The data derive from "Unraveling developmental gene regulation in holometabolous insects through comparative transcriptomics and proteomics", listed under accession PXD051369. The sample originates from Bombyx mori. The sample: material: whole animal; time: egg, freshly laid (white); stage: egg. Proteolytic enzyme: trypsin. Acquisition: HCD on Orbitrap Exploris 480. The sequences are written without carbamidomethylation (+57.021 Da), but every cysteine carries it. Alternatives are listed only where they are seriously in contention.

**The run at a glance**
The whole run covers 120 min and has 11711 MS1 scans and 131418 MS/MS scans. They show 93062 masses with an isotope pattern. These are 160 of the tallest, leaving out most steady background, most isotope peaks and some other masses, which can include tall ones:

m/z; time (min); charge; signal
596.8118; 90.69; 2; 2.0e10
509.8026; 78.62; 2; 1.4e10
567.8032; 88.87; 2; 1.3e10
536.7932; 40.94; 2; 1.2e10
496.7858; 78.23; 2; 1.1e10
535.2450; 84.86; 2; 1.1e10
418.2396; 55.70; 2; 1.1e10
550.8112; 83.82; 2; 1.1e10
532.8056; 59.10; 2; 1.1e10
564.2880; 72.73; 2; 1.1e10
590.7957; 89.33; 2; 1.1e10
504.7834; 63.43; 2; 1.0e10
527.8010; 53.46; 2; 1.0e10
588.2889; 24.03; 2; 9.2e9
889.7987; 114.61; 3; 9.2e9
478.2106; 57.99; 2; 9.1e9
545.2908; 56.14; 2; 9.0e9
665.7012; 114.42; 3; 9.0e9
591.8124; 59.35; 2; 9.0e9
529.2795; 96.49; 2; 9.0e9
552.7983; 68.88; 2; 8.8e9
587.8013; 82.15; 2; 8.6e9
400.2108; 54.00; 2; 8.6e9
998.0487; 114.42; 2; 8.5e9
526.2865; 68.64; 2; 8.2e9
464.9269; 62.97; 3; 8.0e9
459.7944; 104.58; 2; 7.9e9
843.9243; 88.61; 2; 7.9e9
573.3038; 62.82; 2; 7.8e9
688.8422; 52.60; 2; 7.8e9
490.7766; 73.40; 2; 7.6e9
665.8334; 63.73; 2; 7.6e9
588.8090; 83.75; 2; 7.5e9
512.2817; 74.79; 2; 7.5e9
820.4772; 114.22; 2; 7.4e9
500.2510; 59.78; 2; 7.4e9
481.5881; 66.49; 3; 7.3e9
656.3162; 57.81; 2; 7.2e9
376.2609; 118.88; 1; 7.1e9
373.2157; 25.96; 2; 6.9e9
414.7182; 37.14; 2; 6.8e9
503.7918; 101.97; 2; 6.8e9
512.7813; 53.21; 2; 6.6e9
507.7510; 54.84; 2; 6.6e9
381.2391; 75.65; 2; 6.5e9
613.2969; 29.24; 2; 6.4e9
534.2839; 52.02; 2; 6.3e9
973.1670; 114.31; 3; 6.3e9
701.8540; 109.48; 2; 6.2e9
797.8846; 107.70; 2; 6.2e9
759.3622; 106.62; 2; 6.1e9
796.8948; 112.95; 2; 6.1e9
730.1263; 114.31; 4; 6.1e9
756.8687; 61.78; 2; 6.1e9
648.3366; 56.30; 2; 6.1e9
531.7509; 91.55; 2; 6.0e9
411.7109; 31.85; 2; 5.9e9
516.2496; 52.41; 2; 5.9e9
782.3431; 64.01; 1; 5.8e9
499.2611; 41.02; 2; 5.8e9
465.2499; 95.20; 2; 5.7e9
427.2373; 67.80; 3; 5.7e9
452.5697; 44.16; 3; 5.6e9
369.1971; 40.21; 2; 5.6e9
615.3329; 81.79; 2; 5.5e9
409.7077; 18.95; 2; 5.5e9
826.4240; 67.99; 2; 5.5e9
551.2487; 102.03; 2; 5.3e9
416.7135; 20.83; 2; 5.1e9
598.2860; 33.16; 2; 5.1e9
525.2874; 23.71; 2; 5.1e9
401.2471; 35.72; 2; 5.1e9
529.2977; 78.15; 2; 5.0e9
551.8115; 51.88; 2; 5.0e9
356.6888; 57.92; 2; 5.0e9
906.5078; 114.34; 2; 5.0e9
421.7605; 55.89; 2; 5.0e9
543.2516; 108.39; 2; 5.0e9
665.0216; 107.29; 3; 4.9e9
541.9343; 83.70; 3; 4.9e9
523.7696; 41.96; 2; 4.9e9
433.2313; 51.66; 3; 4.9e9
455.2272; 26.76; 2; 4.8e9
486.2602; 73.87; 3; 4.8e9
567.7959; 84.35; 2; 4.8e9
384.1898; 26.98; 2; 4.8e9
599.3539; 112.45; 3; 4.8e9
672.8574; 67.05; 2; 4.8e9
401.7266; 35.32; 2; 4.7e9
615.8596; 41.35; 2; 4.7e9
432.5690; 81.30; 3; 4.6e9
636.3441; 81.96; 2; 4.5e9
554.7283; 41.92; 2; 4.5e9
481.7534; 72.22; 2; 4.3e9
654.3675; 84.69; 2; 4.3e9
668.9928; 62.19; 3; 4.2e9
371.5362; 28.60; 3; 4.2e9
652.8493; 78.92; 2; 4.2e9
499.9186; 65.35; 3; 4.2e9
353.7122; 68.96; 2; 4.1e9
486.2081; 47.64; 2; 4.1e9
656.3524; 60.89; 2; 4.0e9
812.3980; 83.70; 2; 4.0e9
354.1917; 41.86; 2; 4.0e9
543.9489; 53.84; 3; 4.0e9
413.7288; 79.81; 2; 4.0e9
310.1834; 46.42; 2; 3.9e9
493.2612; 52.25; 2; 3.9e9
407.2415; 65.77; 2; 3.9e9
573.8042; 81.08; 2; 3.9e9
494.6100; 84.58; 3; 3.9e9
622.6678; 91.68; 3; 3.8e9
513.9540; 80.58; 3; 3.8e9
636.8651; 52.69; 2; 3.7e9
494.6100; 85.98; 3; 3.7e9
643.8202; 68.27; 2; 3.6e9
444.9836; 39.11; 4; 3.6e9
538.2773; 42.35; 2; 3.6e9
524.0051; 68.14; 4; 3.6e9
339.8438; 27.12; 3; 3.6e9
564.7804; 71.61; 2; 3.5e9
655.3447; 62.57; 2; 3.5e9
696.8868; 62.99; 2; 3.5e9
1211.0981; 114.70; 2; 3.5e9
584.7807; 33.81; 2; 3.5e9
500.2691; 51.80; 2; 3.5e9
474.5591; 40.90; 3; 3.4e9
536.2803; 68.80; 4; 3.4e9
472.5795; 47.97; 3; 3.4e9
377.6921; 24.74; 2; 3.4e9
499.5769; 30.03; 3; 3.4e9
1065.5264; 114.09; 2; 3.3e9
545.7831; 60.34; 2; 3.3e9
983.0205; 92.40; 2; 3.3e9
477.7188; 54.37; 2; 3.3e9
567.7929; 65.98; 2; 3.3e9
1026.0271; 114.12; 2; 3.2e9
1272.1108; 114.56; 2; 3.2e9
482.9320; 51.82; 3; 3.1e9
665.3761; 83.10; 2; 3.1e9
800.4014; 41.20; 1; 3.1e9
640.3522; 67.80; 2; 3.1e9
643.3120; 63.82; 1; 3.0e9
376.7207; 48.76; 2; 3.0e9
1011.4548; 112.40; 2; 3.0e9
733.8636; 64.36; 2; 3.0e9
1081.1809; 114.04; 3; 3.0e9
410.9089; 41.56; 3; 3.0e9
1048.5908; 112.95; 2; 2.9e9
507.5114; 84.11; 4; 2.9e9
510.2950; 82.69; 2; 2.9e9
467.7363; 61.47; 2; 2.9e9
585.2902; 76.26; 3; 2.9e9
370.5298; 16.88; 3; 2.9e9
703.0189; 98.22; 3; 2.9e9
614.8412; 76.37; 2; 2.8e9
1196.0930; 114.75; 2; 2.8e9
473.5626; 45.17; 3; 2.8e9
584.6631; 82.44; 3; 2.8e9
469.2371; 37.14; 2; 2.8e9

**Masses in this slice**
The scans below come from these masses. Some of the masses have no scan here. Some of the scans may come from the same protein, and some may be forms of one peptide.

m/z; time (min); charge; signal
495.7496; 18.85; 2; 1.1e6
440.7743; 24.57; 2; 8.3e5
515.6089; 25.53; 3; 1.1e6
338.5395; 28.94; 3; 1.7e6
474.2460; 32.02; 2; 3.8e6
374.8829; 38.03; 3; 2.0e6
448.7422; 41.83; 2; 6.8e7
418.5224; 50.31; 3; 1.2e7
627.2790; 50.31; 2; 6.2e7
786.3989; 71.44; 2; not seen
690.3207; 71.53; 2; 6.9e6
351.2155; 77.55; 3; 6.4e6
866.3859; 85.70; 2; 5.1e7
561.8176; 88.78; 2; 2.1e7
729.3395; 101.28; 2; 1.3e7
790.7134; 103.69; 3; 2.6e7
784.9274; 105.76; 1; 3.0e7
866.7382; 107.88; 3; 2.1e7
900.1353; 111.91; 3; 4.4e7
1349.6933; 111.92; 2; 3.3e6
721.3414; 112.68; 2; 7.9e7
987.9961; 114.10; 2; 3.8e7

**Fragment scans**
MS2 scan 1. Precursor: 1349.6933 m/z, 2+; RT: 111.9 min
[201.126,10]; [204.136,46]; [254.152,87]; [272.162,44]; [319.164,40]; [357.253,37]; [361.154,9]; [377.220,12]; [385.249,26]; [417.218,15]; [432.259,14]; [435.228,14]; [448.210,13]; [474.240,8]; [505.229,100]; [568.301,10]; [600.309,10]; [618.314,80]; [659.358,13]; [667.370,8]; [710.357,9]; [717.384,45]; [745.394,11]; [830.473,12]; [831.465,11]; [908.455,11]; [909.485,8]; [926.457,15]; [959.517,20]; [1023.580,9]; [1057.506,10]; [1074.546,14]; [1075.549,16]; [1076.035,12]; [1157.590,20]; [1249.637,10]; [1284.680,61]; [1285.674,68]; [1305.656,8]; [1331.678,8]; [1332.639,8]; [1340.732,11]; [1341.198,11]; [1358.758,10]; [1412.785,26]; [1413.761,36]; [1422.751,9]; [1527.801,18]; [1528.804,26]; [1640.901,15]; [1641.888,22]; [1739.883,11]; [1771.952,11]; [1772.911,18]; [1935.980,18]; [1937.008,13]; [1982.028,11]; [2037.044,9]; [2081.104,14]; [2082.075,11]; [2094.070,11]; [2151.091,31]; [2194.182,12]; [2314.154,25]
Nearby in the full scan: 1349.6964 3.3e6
Candidate sequences:
* LSAIYGGTYMLDKPIDEIVLGEDGK picked at isotope +1 | confident, 99%
Peak assignments: 201.126 (b2), 204.136 (y2), 254.152 (b3-H2O), 272.162 (b3), 319.164 (y3), 357.253 (a4), 385.249 (b4), 435.228 (SAIY internal), 448.210 (y4), 505.229 (y5), 568.301 (PIDEI internal), 600.309 (y6-H2O), 618.314 (y6), 667.370 (PIDEIV internal), 717.384 (y7), 745.394 (b8-H2O), 830.473 (y8), 908.455 (b9-H2O), 926.457 (b9), 959.517 (y9), 1057.506 (b10), 1074.546 (y10), 1075.549 (y20++), 1284.680 (y12), 1285.674 (y12 iso1), 1412.785 (y13), 1527.801 (y14), 1528.804 (y14 iso1), 1640.901 (y15), 1771.952 (y16)

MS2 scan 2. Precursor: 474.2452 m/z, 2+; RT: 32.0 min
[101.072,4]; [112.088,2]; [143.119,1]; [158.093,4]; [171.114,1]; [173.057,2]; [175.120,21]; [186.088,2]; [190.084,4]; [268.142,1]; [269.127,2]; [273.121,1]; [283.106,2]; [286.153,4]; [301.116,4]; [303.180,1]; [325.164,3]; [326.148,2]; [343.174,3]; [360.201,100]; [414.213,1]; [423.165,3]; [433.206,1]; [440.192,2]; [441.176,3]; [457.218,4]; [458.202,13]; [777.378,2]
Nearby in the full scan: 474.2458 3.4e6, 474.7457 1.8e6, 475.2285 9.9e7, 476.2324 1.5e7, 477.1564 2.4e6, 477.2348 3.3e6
Candidate sequences:
* VAADISESR | probable, 90%
Peak assignments: 112.088 (R-NH3 immonium), 143.119 (a2), 158.093 (y1-NH3), 171.114 (b2), 175.120 (y1), 777.378 (y7)

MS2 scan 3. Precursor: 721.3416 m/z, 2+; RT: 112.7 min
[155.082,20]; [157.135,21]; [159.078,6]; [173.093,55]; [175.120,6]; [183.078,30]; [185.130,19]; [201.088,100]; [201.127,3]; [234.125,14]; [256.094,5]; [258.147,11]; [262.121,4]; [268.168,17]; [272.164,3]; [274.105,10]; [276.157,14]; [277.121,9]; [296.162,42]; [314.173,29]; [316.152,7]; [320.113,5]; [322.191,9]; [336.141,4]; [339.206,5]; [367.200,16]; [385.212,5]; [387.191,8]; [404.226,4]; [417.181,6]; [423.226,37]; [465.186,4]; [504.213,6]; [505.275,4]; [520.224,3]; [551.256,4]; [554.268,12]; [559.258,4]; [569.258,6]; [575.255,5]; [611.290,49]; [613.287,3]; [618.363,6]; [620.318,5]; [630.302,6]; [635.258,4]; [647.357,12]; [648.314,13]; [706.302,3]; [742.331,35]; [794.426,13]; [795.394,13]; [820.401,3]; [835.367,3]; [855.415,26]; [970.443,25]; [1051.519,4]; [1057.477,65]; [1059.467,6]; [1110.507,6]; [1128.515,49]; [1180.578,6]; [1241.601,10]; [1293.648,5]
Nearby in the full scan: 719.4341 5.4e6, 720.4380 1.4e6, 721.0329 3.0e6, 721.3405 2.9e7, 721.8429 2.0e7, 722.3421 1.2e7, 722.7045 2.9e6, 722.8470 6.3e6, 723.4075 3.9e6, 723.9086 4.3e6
Candidate sequences:
* EALASDLMGMFEK | confident, 99%
Peak assignments: 157.135 (AL-CO internal), 159.078 (AS internal), 173.093 (a2), 183.078 (b2-H2O), 185.130 (AL internal), 201.088 (b2), 256.094 (ASD-H2O internal), 258.147 (y2-H2O), 272.164 (LAS internal), 274.105 (ASD internal), 276.157 (y2), 277.121 (FE internal), 296.162 (b3-H2O), 314.173 (b3), 316.152 (SDL internal), 320.113 (MGM internal), 336.141 (GMF internal), 367.200 (b4-H2O), 385.212 (b4), 387.191 (LASD internal), 417.181 (DLMG internal), 423.226 (y3), 465.186 (GMFE internal), 554.268 (y4), 569.258 (b6-H2O), 611.290 (y5), 648.314 (y12-NH3++), 742.331 (y6), 855.415 (y7), 970.443 (y8), 1057.477 (y9), 1110.507 (y10-H2O), 1128.515 (y10), 1241.601 (y11)
Probably co-isolated: NFELNIHLEGNFDLTGATR/3 at m/z 721.03, with 175.120 (y1), 262.121 (b2), 404.226 (y4), 505.275 (y5), 618.363 (y6), 1051.519 (y10), 1293.648 (y12)

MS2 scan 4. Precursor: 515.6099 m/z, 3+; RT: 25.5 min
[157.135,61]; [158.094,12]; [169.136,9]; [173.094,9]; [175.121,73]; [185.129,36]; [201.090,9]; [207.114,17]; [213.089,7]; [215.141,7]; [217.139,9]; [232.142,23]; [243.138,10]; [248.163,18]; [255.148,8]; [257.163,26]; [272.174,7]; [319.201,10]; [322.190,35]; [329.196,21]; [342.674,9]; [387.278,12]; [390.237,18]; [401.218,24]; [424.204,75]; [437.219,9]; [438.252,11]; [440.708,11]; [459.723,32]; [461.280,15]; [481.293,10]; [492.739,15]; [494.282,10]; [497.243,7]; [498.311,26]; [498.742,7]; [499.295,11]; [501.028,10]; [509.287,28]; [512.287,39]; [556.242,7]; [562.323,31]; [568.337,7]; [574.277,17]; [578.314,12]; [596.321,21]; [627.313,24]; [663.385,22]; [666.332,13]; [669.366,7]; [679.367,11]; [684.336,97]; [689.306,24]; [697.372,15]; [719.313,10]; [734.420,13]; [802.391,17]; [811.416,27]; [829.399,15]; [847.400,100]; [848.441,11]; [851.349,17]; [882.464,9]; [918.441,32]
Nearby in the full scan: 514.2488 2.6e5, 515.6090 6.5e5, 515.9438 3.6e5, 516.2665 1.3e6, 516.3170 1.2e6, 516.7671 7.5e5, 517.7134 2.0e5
Candidate sequences:
* RPPSASTNATTAAATK | confident, 99%
Peak assignments: 248.163 (y2), 255.148 (b5++), 319.201 (y3), 390.237 (y4), 438.252 (b4), 461.280 (y5), 481.293 (a5), 509.287 (b5), 562.323 (y6), 578.314 (b6-H2O), 596.321 (b6), 663.385 (y7), 679.367 (b7-H2O), 697.372 (b7), 734.420 (y8), 811.416 (b8), 882.464 (b9)

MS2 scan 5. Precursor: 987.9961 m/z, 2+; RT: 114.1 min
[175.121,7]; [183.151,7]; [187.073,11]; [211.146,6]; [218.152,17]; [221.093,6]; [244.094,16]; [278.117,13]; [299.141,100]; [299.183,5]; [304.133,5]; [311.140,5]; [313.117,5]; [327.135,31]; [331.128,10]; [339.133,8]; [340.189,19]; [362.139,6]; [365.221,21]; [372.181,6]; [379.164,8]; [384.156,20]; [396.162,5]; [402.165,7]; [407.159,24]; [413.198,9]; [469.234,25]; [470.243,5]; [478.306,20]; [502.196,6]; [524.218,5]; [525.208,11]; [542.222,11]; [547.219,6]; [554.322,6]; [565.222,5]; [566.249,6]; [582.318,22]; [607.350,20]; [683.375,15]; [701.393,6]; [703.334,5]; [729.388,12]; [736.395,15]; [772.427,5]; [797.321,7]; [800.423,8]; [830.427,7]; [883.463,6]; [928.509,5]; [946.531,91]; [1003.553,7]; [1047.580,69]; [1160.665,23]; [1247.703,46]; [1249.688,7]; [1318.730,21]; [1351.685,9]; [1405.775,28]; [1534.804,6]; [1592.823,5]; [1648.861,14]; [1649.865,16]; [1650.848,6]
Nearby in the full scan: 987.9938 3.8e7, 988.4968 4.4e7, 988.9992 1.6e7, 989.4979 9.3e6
Candidate sequences:
* YYGGESASITPLEELFAK | confident, 99%
Peak assignments: 183.151 (PL-CO internal), 187.073 (GE internal), 211.146 (PL internal), 218.152 (y2), 221.093 (YG internal), 244.094 (GGE internal), 278.117 (YGG internal), 299.141 (a2), 327.135 (b2), 331.128 (GGES internal), 340.189 (PLE internal), 365.221 (y3), 372.181 (LEE internal), 384.156 (b3), 407.159 (YGGE internal), 469.234 (PLEE internal), 478.306 (y4), 582.318 (PLEEL internal), 607.350 (y5), 729.388 (PLEELF internal), 736.395 (y6), 797.321 (b8-H2O), 928.509 (y8-H2O), 946.531 (y8), 1047.580 (y9), 1160.665 (y10), 1247.703 (y11), 1318.730 (y12), 1405.775 (y13), 1534.804 (y14), 1648.861 (y16), 1649.865 (y16 iso1)

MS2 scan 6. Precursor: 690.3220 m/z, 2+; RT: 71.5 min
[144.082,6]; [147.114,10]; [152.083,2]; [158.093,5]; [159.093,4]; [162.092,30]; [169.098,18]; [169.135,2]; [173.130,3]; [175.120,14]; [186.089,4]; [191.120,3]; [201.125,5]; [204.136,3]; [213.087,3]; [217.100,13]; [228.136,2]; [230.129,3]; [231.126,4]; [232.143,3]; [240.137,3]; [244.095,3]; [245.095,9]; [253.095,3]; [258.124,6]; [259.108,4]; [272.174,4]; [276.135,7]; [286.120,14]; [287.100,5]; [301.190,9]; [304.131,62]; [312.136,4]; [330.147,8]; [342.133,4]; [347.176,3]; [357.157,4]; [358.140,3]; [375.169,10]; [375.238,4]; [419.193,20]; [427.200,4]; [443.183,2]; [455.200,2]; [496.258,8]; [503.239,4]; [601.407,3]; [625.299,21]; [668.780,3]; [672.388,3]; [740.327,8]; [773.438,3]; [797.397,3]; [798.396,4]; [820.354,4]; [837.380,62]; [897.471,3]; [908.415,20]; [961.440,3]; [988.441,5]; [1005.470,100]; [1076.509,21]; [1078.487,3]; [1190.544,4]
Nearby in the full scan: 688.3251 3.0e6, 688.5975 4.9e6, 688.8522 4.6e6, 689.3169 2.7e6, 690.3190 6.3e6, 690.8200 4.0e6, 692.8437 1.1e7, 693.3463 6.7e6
Candidate sequences:
* (+42.01)-FNAPAPDETYGR | likely, 70%
Peak assignments: 158.093 (y1-NH3), 162.092 (a1), 169.098 (AP internal), 175.120 (y1), 186.089 (NA internal), 213.087 (PD internal), 232.143 (y2), 240.137 (APA internal), 276.135 (a2), 286.120 (b2-H2O), 304.131 (b2), 342.133 (PDE internal), 347.176 (a3), 357.157 (b3-H2O), 358.140 (b3-NH3), 375.169 (b3), 419.193 (y7++), 443.183 (PDET internal), 455.200 (b4-NH3), 496.258 (y4), 503.239 (y9++), 625.299 (y5), 740.327 (y6), 820.354 (y7-NH3), 837.380 (y7), 908.415 (y8), 988.441 (y9-NH3), 1005.470 (y9), 1076.509 (y10), 1190.544 (y11)

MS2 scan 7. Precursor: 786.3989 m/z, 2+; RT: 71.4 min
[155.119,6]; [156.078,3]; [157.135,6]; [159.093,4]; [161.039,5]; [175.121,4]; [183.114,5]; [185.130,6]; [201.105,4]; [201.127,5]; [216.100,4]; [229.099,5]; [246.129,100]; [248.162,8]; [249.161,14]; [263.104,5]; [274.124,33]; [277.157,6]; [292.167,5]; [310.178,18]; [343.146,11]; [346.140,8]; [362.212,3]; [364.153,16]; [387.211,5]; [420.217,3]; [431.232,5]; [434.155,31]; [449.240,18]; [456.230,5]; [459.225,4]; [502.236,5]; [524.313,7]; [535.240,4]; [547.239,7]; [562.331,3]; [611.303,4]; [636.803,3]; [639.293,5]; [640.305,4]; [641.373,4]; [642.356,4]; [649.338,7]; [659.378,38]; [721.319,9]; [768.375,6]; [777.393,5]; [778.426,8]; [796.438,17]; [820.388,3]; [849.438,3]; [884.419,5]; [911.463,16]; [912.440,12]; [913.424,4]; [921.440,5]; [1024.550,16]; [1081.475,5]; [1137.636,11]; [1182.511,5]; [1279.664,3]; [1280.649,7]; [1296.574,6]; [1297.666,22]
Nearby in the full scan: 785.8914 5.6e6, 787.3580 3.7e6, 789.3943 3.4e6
Candidate sequences:
* CICLLDHPISNTK picked at isotope +1 | confident, 99%
Peak assignments: 216.100 (NT internal), 246.129 (a2), 248.162 (y2), 274.124 (b2), 387.211 (ICL internal), 431.232 (y4-H2O), 434.155 (b3), 449.240 (y4), 502.236 (CLLD internal), 547.239 (b4), 641.373 (y6-H2O), 642.356 (y6-NH3), 649.338 (y11++), 659.378 (y6), 778.426 (y7-H2O), 796.438 (y7), 911.463 (y8), 1024.550 (y9), 1137.636 (y10), 1279.664 (y11-H2O), 1280.649 (y11-NH3), 1297.666 (y11)

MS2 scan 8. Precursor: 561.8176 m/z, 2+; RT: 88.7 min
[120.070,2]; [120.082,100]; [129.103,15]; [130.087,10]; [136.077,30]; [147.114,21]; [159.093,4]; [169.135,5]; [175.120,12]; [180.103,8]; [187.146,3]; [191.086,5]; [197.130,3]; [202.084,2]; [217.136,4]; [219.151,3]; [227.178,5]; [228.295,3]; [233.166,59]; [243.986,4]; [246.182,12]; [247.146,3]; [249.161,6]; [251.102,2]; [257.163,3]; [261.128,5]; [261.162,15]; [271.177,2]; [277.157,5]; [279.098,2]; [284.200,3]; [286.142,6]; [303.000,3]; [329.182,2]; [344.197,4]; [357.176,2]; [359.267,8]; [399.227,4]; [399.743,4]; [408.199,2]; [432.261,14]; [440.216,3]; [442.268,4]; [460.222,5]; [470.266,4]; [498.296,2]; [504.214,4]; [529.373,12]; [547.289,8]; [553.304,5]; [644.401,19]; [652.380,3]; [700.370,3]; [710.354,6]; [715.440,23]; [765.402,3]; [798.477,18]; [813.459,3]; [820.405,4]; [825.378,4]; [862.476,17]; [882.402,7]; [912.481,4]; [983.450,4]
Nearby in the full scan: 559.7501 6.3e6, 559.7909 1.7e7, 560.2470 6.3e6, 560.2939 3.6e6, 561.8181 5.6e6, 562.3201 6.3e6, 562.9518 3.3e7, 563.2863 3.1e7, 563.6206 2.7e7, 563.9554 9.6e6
Candidate sequences:
* FLM(+15.99)AN(+0.98)GLLVK | confident, 99%
Peak assignments: 120.082 (F immonium), 129.103 (y1-H2O), 130.087 (y1-NH3), 147.114 (y1), 227.178 (LL internal), 233.166 (a2), 246.182 (y2), 261.128 (LM(+15.99) internal), 261.162 (b2), 284.200 (GLL internal), 286.142 (N(+0.98)GL internal), 344.197 (b3-CH4SO), 357.176 (AN(+0.98)GL internal), 359.267 (y3), 399.227 (N(+0.98)GLL internal), 408.199 (b3), 529.373 (y5), 553.304 (parent-NH3++), 644.401 (y6), 700.370 (b7-CH4SO), 715.440 (y7), 798.477 (y8-CH4SO), 813.459 (b8-CH4SO), 862.476 (y8)

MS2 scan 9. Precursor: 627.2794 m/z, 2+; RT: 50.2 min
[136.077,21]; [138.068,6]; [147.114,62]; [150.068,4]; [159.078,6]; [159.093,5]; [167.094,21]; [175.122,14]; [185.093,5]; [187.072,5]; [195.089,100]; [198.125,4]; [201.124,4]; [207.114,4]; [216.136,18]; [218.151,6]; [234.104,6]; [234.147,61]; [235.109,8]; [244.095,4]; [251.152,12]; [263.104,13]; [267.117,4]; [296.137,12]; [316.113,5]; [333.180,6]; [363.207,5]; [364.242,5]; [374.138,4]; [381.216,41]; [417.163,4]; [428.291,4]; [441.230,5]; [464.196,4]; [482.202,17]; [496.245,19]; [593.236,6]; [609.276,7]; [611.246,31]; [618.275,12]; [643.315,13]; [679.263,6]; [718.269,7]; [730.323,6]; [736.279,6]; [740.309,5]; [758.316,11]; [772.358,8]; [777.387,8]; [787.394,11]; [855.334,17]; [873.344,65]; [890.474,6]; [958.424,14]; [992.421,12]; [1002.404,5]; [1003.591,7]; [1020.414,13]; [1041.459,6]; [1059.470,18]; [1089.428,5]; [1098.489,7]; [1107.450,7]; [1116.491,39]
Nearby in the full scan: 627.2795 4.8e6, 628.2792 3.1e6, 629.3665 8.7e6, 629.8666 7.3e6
Candidate sequences:
* HGTGEEFDFSK | confident, 99%
Peak assignments: 147.114 (y1), 159.078 (GT internal), 167.094 (a2), 187.072 (GE internal), 195.089 (b2), 207.114 (FS-CO internal), 216.136 (y2-H2O), 234.147 (y2), 235.109 (FS internal), 263.104 (FD internal), 296.137 (b3), 363.207 (y3-H2O), 381.216 (y3), 417.163 (TGEE internal), 464.196 (b5-H2O), 482.202 (b5), 496.245 (y4), 593.236 (b6-H2O), 611.246 (b6), 618.275 (parent-H2O++), 643.315 (y5), 730.323 (a7), 740.309 (b7-H2O), 758.316 (b7), 772.358 (y6), 855.334 (b8-H2O), 873.344 (b8), 958.424 (y8), 992.421 (a9), 1002.404 (b9-H2O), 1020.414 (b9), 1041.459 (y9-H2O), 1059.470 (y9), 1089.428 (b10-H2O), 1098.489 (y10-H2O), 1107.450 (b10), 1116.491 (y10)

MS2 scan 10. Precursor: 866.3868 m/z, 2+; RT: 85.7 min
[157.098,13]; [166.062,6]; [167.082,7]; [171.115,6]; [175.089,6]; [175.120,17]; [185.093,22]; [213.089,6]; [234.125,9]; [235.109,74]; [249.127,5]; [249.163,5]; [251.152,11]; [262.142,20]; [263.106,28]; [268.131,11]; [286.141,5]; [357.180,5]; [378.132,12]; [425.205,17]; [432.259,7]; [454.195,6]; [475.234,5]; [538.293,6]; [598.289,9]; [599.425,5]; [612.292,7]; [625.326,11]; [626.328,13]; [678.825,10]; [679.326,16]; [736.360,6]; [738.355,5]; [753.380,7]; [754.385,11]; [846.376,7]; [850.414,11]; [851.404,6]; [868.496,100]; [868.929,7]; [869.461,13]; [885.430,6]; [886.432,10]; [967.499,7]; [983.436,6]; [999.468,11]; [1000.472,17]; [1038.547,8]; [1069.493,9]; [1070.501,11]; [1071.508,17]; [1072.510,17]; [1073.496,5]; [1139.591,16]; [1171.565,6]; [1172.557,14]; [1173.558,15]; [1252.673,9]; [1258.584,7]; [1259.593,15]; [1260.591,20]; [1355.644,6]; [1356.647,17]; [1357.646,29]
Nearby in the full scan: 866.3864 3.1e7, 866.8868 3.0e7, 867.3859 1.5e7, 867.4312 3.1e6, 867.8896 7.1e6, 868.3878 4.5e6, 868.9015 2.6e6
Candidate sequences:
* DFDPSTANMQSLYDK | confident, 99%
Peak assignments: 235.109 (a2), 262.142 (y2), 263.106 (b2), 268.131 (PST-H2O internal), 286.141 (PST internal), 357.180 (PSTA internal), 378.132 (b3), 425.205 (y3), 538.293 (y4), 625.326 (y5), 736.360 (y6-NH3), 753.380 (y6), 1069.493 (y9), 1070.501 (y9 iso1)

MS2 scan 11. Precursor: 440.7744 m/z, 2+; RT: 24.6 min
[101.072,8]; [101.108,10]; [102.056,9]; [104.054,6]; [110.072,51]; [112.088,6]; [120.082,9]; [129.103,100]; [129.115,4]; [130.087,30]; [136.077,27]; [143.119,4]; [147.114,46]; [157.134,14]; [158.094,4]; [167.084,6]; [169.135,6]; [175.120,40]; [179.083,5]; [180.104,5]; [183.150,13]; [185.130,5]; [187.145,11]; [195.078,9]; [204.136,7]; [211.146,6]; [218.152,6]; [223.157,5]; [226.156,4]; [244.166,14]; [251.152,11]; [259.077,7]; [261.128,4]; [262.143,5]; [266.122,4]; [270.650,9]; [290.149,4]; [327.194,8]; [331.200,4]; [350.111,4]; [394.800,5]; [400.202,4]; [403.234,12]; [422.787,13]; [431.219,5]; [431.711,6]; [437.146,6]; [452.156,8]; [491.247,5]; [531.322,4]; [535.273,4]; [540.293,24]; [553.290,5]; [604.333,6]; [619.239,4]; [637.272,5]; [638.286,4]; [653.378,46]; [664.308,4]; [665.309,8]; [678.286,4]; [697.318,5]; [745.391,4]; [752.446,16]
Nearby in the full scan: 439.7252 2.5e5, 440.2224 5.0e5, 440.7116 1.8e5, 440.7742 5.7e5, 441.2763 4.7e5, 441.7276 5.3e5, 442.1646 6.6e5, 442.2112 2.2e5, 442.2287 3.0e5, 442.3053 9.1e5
Candidate sequences:
* KVLHIDR | confident, 99%
Peak assignments: 101.108 (a1), 110.072 (H immonium), 112.088 (R-NH3 immonium), 129.115 (R immonium), 158.094 (y1-NH3), 175.120 (y1), 211.146 (b2-NH3), 270.650 (y4++), 290.149 (y2), 327.194 (y5++), 403.234 (y3), 540.293 (y4), 653.378 (y5), 752.446 (y6)

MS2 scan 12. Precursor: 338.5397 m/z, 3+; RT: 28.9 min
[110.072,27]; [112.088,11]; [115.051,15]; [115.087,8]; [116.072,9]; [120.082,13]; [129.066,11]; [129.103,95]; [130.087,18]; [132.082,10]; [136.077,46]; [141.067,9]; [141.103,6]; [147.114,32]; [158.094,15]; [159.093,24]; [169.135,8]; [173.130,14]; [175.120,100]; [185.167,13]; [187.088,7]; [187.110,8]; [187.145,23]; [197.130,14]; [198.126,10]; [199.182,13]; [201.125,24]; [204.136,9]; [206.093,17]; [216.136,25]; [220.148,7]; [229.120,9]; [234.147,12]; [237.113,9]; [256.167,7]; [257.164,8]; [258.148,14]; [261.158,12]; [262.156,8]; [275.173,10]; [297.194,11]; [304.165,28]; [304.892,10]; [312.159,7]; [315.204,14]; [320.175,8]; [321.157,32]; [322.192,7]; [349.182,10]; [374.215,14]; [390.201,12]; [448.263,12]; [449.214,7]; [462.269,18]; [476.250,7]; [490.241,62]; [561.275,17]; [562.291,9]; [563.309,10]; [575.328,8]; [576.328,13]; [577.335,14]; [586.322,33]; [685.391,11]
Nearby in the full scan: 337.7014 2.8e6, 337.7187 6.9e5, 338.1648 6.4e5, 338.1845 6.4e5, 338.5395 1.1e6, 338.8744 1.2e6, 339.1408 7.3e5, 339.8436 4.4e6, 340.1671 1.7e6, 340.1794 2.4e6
Candidate sequences:
* ISKVPVDQK | probable, 95%
Peak assignments: 129.103 (y1-H2O), 130.087 (y1-NH3), 147.114 (y1), 173.130 (a2), 187.088 (y3-NH3++), 201.125 (b2), 257.164 (y2-H2O), 258.148 (y2-NH3), 275.173 (y2), 390.201 (y3), 586.322 (y5), 685.391 (y6)

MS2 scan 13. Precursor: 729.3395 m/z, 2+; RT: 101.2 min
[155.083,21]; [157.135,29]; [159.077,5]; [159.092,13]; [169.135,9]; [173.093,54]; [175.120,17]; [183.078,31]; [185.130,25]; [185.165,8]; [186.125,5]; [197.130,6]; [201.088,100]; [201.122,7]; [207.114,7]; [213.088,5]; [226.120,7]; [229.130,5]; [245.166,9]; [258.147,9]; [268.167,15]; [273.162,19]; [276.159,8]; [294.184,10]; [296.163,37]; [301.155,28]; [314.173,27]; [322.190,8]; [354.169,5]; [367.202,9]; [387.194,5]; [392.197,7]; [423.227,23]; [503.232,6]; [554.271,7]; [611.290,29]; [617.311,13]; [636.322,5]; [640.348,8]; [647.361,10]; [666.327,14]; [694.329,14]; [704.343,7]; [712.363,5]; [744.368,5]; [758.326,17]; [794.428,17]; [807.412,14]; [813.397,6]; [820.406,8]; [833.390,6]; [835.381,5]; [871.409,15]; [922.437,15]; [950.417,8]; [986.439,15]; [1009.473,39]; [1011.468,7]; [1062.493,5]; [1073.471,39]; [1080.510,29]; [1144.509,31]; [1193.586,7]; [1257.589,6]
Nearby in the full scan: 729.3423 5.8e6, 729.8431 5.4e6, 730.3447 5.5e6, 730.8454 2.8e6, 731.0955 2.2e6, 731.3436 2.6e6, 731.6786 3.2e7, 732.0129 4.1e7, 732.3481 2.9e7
Relative to scan 3, this peptide measures about 16.00 Da heavier. The peaks in common include scan 3's b2, b3, y2, y3, y4 and y5. Shifted by that mass: scan 3's y6 to 758.326, y7 to 871.409, y8 to 986.439, y9 to 1073.471, y10 to 1144.509.
Candidate sequences:
* EALASDLM(+15.99)GMFEK | confident, 99%
Peak assignments: 157.135 (AL-CO internal), 159.077 (AS internal), 173.093 (a2), 183.078 (b2-H2O), 185.130 (AL internal), 201.088 (b2), 258.147 (y2-H2O), 276.159 (y2), 296.163 (b3-H2O), 314.173 (b3), 367.202 (b4-H2O), 423.227 (y3), 554.271 (y4), 611.290 (y5), 694.329 (y6-CH4SO), 758.326 (y6), 807.412 (y7-CH4SO), 871.409 (y7), 922.437 (y8-CH4SO), 986.439 (y8), 1009.473 (y9-CH4SO), 1073.471 (y9), 1080.510 (y10-CH4SO), 1144.509 (y10), 1257.589 (y11)

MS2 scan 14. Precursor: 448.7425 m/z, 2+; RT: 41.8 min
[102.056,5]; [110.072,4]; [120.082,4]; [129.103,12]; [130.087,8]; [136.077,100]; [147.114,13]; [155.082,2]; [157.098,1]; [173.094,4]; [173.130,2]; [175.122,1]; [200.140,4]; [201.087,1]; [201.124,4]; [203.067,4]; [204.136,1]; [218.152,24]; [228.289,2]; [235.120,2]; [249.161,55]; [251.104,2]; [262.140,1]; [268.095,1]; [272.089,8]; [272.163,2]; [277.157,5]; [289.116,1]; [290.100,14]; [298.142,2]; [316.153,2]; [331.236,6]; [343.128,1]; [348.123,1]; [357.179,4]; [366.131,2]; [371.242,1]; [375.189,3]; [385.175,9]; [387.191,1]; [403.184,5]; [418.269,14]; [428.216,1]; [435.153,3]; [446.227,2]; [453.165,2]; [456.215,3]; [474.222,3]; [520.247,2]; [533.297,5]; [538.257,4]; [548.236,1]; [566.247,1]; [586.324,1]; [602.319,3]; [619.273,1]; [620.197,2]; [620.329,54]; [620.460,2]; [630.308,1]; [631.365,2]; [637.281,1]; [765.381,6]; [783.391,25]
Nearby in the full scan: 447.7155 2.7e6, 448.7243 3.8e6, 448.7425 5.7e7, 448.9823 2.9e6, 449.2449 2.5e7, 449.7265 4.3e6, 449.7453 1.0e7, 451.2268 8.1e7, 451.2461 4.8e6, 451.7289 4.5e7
Candidate sequences:
* LYSDSLAK | confident, 99%
Peak assignments: 129.103 (y1-H2O), 130.087 (y1-NH3), 136.077 (Y immonium), 147.114 (y1), 200.140 (y2-H2O), 201.124 (y2-NH3), 203.067 (SD internal), 218.152 (y2), 249.161 (a2), 251.104 (YS internal), 272.089 (SDS-H2O internal), 272.163 (SLA internal), 277.157 (b2), 290.100 (SDS internal), 298.142 (DSL-H2O internal), 316.153 (DSL internal), 331.236 (y3), 348.123 (YSD-H2O internal), 366.131 (YSD internal), 387.191 (DSLA internal), 403.184 (SDSL internal), 418.269 (y4), 453.165 (YSDS internal), 533.297 (y5), 538.257 (a5), 548.236 (b5-H2O), 566.247 (b5), 602.319 (y6-H2O), 620.329 (y6), 765.381 (y7-H2O), 783.391 (y7)

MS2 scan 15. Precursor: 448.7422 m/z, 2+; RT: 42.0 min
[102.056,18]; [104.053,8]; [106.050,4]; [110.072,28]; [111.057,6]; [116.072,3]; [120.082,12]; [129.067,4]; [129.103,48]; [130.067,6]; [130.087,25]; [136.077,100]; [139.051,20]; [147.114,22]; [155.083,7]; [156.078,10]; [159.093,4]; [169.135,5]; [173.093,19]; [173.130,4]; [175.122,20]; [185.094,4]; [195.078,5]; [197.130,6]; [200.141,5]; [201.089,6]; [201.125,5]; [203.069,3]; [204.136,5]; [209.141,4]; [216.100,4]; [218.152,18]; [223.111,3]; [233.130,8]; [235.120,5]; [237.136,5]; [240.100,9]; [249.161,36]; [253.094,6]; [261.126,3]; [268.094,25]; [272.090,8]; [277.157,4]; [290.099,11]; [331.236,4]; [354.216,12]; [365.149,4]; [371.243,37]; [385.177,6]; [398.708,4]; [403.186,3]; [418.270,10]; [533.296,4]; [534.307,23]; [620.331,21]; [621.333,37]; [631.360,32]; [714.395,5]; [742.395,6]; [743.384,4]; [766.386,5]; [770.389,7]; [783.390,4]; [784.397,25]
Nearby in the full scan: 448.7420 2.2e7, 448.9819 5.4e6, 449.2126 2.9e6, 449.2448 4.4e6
Same precursor as scan 14 and at about the same time. Recurring here: scan 14's b2, y1, y2, y3, y4, y5, y6 and y7.
Candidate sequences:
* LYSDSLAK | confident, 99%
Peak assignments: 129.103 (y1-H2O), 130.087 (y1-NH3), 136.077 (Y immonium), 147.114 (y1), 200.141 (y2-H2O), 201.125 (y2-NH3), 218.152 (y2), 249.161 (a2), 272.090 (SDS-H2O internal), 277.157 (b2), 290.099 (SDS internal), 331.236 (y3), 403.186 (SDSL internal), 418.270 (y4), 533.296 (y5), 620.331 (y6), 783.390 (y7)

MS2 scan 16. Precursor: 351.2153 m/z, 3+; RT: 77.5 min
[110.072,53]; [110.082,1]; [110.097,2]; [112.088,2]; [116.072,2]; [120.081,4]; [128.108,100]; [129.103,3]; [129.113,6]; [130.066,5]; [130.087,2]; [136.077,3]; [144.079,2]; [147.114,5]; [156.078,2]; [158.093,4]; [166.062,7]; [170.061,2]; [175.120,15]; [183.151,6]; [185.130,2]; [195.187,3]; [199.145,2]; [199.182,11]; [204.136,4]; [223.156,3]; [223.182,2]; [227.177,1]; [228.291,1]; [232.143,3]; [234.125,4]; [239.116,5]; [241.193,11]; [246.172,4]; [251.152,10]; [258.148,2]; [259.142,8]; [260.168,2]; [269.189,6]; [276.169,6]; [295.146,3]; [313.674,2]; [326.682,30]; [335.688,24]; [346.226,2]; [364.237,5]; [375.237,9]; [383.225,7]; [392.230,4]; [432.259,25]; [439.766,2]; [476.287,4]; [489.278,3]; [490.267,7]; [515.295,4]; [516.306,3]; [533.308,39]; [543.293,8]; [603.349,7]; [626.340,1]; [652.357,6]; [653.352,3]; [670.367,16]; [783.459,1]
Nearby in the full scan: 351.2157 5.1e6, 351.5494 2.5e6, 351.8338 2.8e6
Candidate sequences:
* (+42.01)-LLIHTGVTR | probable, 85%
Peak assignments: 110.072 (H immonium), 112.088 (R-NH3 immonium), 128.108 (a1), 129.113 (R immonium), 158.093 (y1-NH3), 175.120 (y1), 199.182 (LI-CO internal), 223.156 (IH-CO internal), 227.177 (LI internal), 239.116 (HT internal), 241.193 (a2), 251.152 (IH internal), 258.148 (TGV internal), 259.142 (y2-NH3), 260.168 (b4++), 269.189 (b2), 276.169 (y2), 326.682 (y6-H2O++), 335.688 (y6++), 364.237 (LIH internal), 375.237 (y3), 383.225 (y7-H2O++), 392.230 (y7++), 432.259 (y4), 439.766 (y8-H2O++), 515.295 (y5-H2O), 533.308 (y5), 652.357 (y6-H2O), 670.367 (y6), 783.459 (y7)

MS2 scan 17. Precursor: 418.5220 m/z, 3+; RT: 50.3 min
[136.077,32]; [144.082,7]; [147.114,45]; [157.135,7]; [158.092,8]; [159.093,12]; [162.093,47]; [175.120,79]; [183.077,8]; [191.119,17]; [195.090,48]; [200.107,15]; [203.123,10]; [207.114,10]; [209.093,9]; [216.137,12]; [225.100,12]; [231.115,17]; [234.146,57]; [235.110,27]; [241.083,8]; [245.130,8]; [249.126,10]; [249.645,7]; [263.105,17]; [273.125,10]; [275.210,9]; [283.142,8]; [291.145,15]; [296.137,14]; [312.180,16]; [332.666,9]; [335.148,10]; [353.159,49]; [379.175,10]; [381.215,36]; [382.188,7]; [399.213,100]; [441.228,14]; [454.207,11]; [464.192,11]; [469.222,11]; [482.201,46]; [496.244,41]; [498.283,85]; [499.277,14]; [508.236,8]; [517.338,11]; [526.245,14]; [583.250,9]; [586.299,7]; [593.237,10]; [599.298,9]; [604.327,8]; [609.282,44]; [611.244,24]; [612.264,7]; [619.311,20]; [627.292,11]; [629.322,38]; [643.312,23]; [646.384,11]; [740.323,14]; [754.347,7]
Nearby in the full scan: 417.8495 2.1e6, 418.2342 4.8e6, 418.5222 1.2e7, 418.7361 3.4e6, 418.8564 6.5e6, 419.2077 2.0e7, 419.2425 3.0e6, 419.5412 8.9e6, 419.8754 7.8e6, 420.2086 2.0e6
The same neutral mass as scan 9, in a different charge state and at about the same time. Shared peaks include scan 9's b3, b5, b6, y1, y2, y3, y4 and y5.
Candidate sequences:
* HGTGEEFDFSK | confident, 99%
Peak assignments: 147.114 (y1), 195.090 (b2), 216.137 (y2-H2O), 234.146 (y2), 296.137 (b3), 335.148 (b4-H2O), 353.159 (b4), 381.215 (y3), 454.207 (a5), 464.192 (b5-H2O), 482.201 (b5), 496.244 (y4), 583.250 (a6), 593.237 (b6-H2O), 611.244 (b6), 643.312 (y5), 754.347 (y6-H2O)

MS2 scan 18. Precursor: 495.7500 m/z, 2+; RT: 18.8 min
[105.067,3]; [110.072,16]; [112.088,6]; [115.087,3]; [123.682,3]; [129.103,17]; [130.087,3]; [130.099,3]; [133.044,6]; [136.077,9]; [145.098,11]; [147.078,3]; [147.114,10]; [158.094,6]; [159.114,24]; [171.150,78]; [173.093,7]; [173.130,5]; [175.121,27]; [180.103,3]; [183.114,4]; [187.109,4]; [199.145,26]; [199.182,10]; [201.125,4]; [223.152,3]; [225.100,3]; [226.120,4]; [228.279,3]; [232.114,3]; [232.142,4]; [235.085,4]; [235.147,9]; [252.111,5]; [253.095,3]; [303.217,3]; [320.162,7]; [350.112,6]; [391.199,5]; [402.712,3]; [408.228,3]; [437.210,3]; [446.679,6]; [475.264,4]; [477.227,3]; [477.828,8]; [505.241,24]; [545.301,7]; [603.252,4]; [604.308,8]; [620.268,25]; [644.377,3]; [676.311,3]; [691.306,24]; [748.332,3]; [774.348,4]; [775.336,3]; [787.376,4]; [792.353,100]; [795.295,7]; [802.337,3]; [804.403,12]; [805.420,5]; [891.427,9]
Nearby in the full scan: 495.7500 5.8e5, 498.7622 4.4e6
Candidate sequences:
* VVTADNSER | confident, 99%
Peak assignments: 112.088 (R-NH3 immonium), 145.098 (TA-CO internal), 158.094 (y1-NH3), 171.150 (a2), 173.093 (TA internal), 173.130 (VT-CO internal), 175.121 (y1), 183.114 (VT-H2O internal), 199.145 (b2), 201.125 (VT internal), 391.199 (y3), 437.210 (y8-H2O++), 505.241 (y4), 620.268 (y5), 691.306 (y6), 774.348 (y7-H2O), 775.336 (y7-NH3), 792.353 (y7), 891.427 (y8)

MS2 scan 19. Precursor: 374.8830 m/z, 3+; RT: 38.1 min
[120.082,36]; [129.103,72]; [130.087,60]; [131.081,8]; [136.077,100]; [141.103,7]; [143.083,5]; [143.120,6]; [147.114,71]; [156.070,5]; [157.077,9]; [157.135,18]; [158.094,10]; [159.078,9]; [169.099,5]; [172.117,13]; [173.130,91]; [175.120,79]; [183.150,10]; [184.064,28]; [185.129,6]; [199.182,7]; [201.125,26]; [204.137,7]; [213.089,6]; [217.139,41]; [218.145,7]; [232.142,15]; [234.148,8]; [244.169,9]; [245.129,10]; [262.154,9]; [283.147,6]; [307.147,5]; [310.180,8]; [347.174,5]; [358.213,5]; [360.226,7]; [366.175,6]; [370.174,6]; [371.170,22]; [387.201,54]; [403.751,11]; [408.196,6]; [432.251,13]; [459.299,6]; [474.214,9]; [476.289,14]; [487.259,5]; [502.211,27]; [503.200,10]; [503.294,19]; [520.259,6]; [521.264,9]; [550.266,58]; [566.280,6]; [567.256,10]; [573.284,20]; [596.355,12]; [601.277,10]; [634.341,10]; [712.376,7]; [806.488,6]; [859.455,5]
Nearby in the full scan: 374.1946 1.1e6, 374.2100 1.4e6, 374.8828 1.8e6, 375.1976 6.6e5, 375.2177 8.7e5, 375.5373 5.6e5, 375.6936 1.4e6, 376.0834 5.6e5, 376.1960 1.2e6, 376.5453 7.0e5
Candidate sequences:
* TGGTPLHVAAAK | confident, 99%
Peak assignments: 129.103 (y1-H2O), 130.087 (y1-NH3), 131.081 (a2), 147.114 (y1), 159.078 (b2), 201.125 (y2-NH3), 360.226 (y4), 403.751 (y8++), 459.299 (y5), 596.355 (y6), 806.488 (y8)

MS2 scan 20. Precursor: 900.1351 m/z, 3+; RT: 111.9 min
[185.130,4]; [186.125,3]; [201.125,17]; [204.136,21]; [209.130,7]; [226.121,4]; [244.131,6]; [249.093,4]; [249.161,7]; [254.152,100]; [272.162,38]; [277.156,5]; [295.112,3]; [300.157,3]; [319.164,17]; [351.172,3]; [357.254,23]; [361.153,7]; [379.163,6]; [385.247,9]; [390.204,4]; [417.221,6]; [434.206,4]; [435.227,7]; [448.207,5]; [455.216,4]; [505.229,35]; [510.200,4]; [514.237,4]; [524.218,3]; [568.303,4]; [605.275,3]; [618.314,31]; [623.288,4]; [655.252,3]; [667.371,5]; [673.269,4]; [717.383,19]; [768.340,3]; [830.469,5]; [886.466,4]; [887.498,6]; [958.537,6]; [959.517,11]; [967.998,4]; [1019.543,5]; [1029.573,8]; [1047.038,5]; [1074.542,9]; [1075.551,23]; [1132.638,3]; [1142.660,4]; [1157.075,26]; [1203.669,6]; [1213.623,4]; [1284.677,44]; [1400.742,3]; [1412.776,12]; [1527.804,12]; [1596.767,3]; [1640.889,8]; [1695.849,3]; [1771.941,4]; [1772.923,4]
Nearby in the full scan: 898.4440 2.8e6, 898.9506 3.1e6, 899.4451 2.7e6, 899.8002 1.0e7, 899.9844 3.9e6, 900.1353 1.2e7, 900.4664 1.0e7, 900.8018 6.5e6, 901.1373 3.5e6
Candidate sequences:
* LSAIYGGTYMLDKPIDEIVLGEDGK picked at isotope +1 | confident, 99%
Peak assignments: 185.130 (AI internal), 186.125 (y2-H2O), 201.125 (b2), 204.136 (y2), 244.131 (DK internal), 249.161 (IY-CO internal), 254.152 (b3-H2O), 272.162 (b3), 277.156 (IY internal), 295.112 (YM internal), 300.157 (LGE internal), 319.164 (y3), 357.254 (a4), 379.163 (YGGT internal), 385.247 (b4), 435.227 (SAIY internal), 448.207 (y4), 455.216 (PIDE internal), 505.229 (y5), 568.303 (PIDEI internal), 618.314 (y6), 667.371 (PIDEIV internal), 717.383 (y7), 830.469 (y8), 886.466 (y16++), 959.517 (y9), 967.998 (y17++), 1047.038 (y19++), 1074.542 (y10), 1075.551 (y20++), 1157.075 (y21++), 1213.623 (y22++), 1284.677 (y12), 1412.776 (y13), 1527.804 (y14), 1640.889 (y15), 1771.941 (y16)

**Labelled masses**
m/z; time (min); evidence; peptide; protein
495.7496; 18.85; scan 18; VVTADNSER; Isocitrate dehydrogenase (D2Y061)
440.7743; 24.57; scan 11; KVLHIDR; Rab GDP dissociation inhibitor (A0A8R2ANU0)
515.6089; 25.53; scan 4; RPPSASTNATTAAATK; cGMP-dependent protein kinase interacting domain-containing protein (A0A8R2HQL9)
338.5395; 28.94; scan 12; ISKVPVDQK; Rab GDP dissociation inhibitor (A0A8R2ANU0)
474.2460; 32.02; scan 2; VAADISESR; cGMP-dependent protein kinase interacting domain-containing protein (A0A8R2HQL9)
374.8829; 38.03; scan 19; TGGTPLHVAAAK; cGMP-dependent protein kinase interacting domain-containing protein (A0A8R2HQL9)
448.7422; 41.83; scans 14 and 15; LYSDSLAK; Rab GDP dissociation inhibitor (A0A8R2ANU0)
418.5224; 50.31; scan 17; HGTGEEFDFSK; Rab GDP dissociation inhibitor (A0A8R2ANU0)
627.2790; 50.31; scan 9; HGTGEEFDFSK; Rab GDP dissociation inhibitor (A0A8R2ANU0)
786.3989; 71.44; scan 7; CICLLDHPISNTK picked at isotope +1; Rab GDP dissociation inhibitor (A0A8R2ANU0)
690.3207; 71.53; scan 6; (+42.01)-FNAPAPDETYGR (uncertain); Rab GDP dissociation inhibitor (A0A8R2ANU0), if the peptide is right
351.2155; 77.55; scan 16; (+42.01)-LLIHTGVTR; Rab GDP dissociation inhibitor (A0A8R2ANU0)
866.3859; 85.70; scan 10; DFDPSTANMQSLYDK; Rab GDP dissociation inhibitor (A0A8R2ANU0)
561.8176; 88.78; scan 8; FLM(+15.99)AN(+0.98)GLLVK; Rab GDP dissociation inhibitor (A0A8R2ANU0)
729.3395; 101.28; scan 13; EALASDLM(+15.99)GMFEK; Rab GDP dissociation inhibitor (A0A8R2ANU0)
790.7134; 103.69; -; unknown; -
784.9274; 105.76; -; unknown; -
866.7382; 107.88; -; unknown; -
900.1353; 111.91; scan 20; LSAIYGGTYMLDKPIDEIVLGEDGK picked at isotope +1; Rab GDP dissociation inhibitor (A0A8R2ANU0)
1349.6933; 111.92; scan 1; LSAIYGGTYMLDKPIDEIVLGEDGK picked at isotope +1; Rab GDP dissociation inhibitor (A0A8R2ANU0)
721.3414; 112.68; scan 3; EALASDLMGMFEK; Rab GDP dissociation inhibitor (A0A8R2ANU0)
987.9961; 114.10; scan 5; YYGGESASITPLEELFAK; Rab GDP dissociation inhibitor (A0A8R2ANU0)

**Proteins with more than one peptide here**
- Scans 1, 3, 5, 7, 8, 9, 10, 11, 12, 13, 14, 15, 16, 17 and 20: 11 peptides of Rab GDP dissociation inhibitor (101738804, A0A8R2ANU0). These scans cover residues 29-35, 38-55, 79-97, 115-136, 159-173, 210-217, 240-264, 300-312 and 423-433 of its 443 residues. Scan 6 may belong here too.
- Scans 2, 4 and 19: 3 peptides of cGMP-dependent protein kinase interacting domain-containing protein (A0A8R2HQL9). These scans cover residues 199-210, 425-433 and 706-721 of its 909 residues.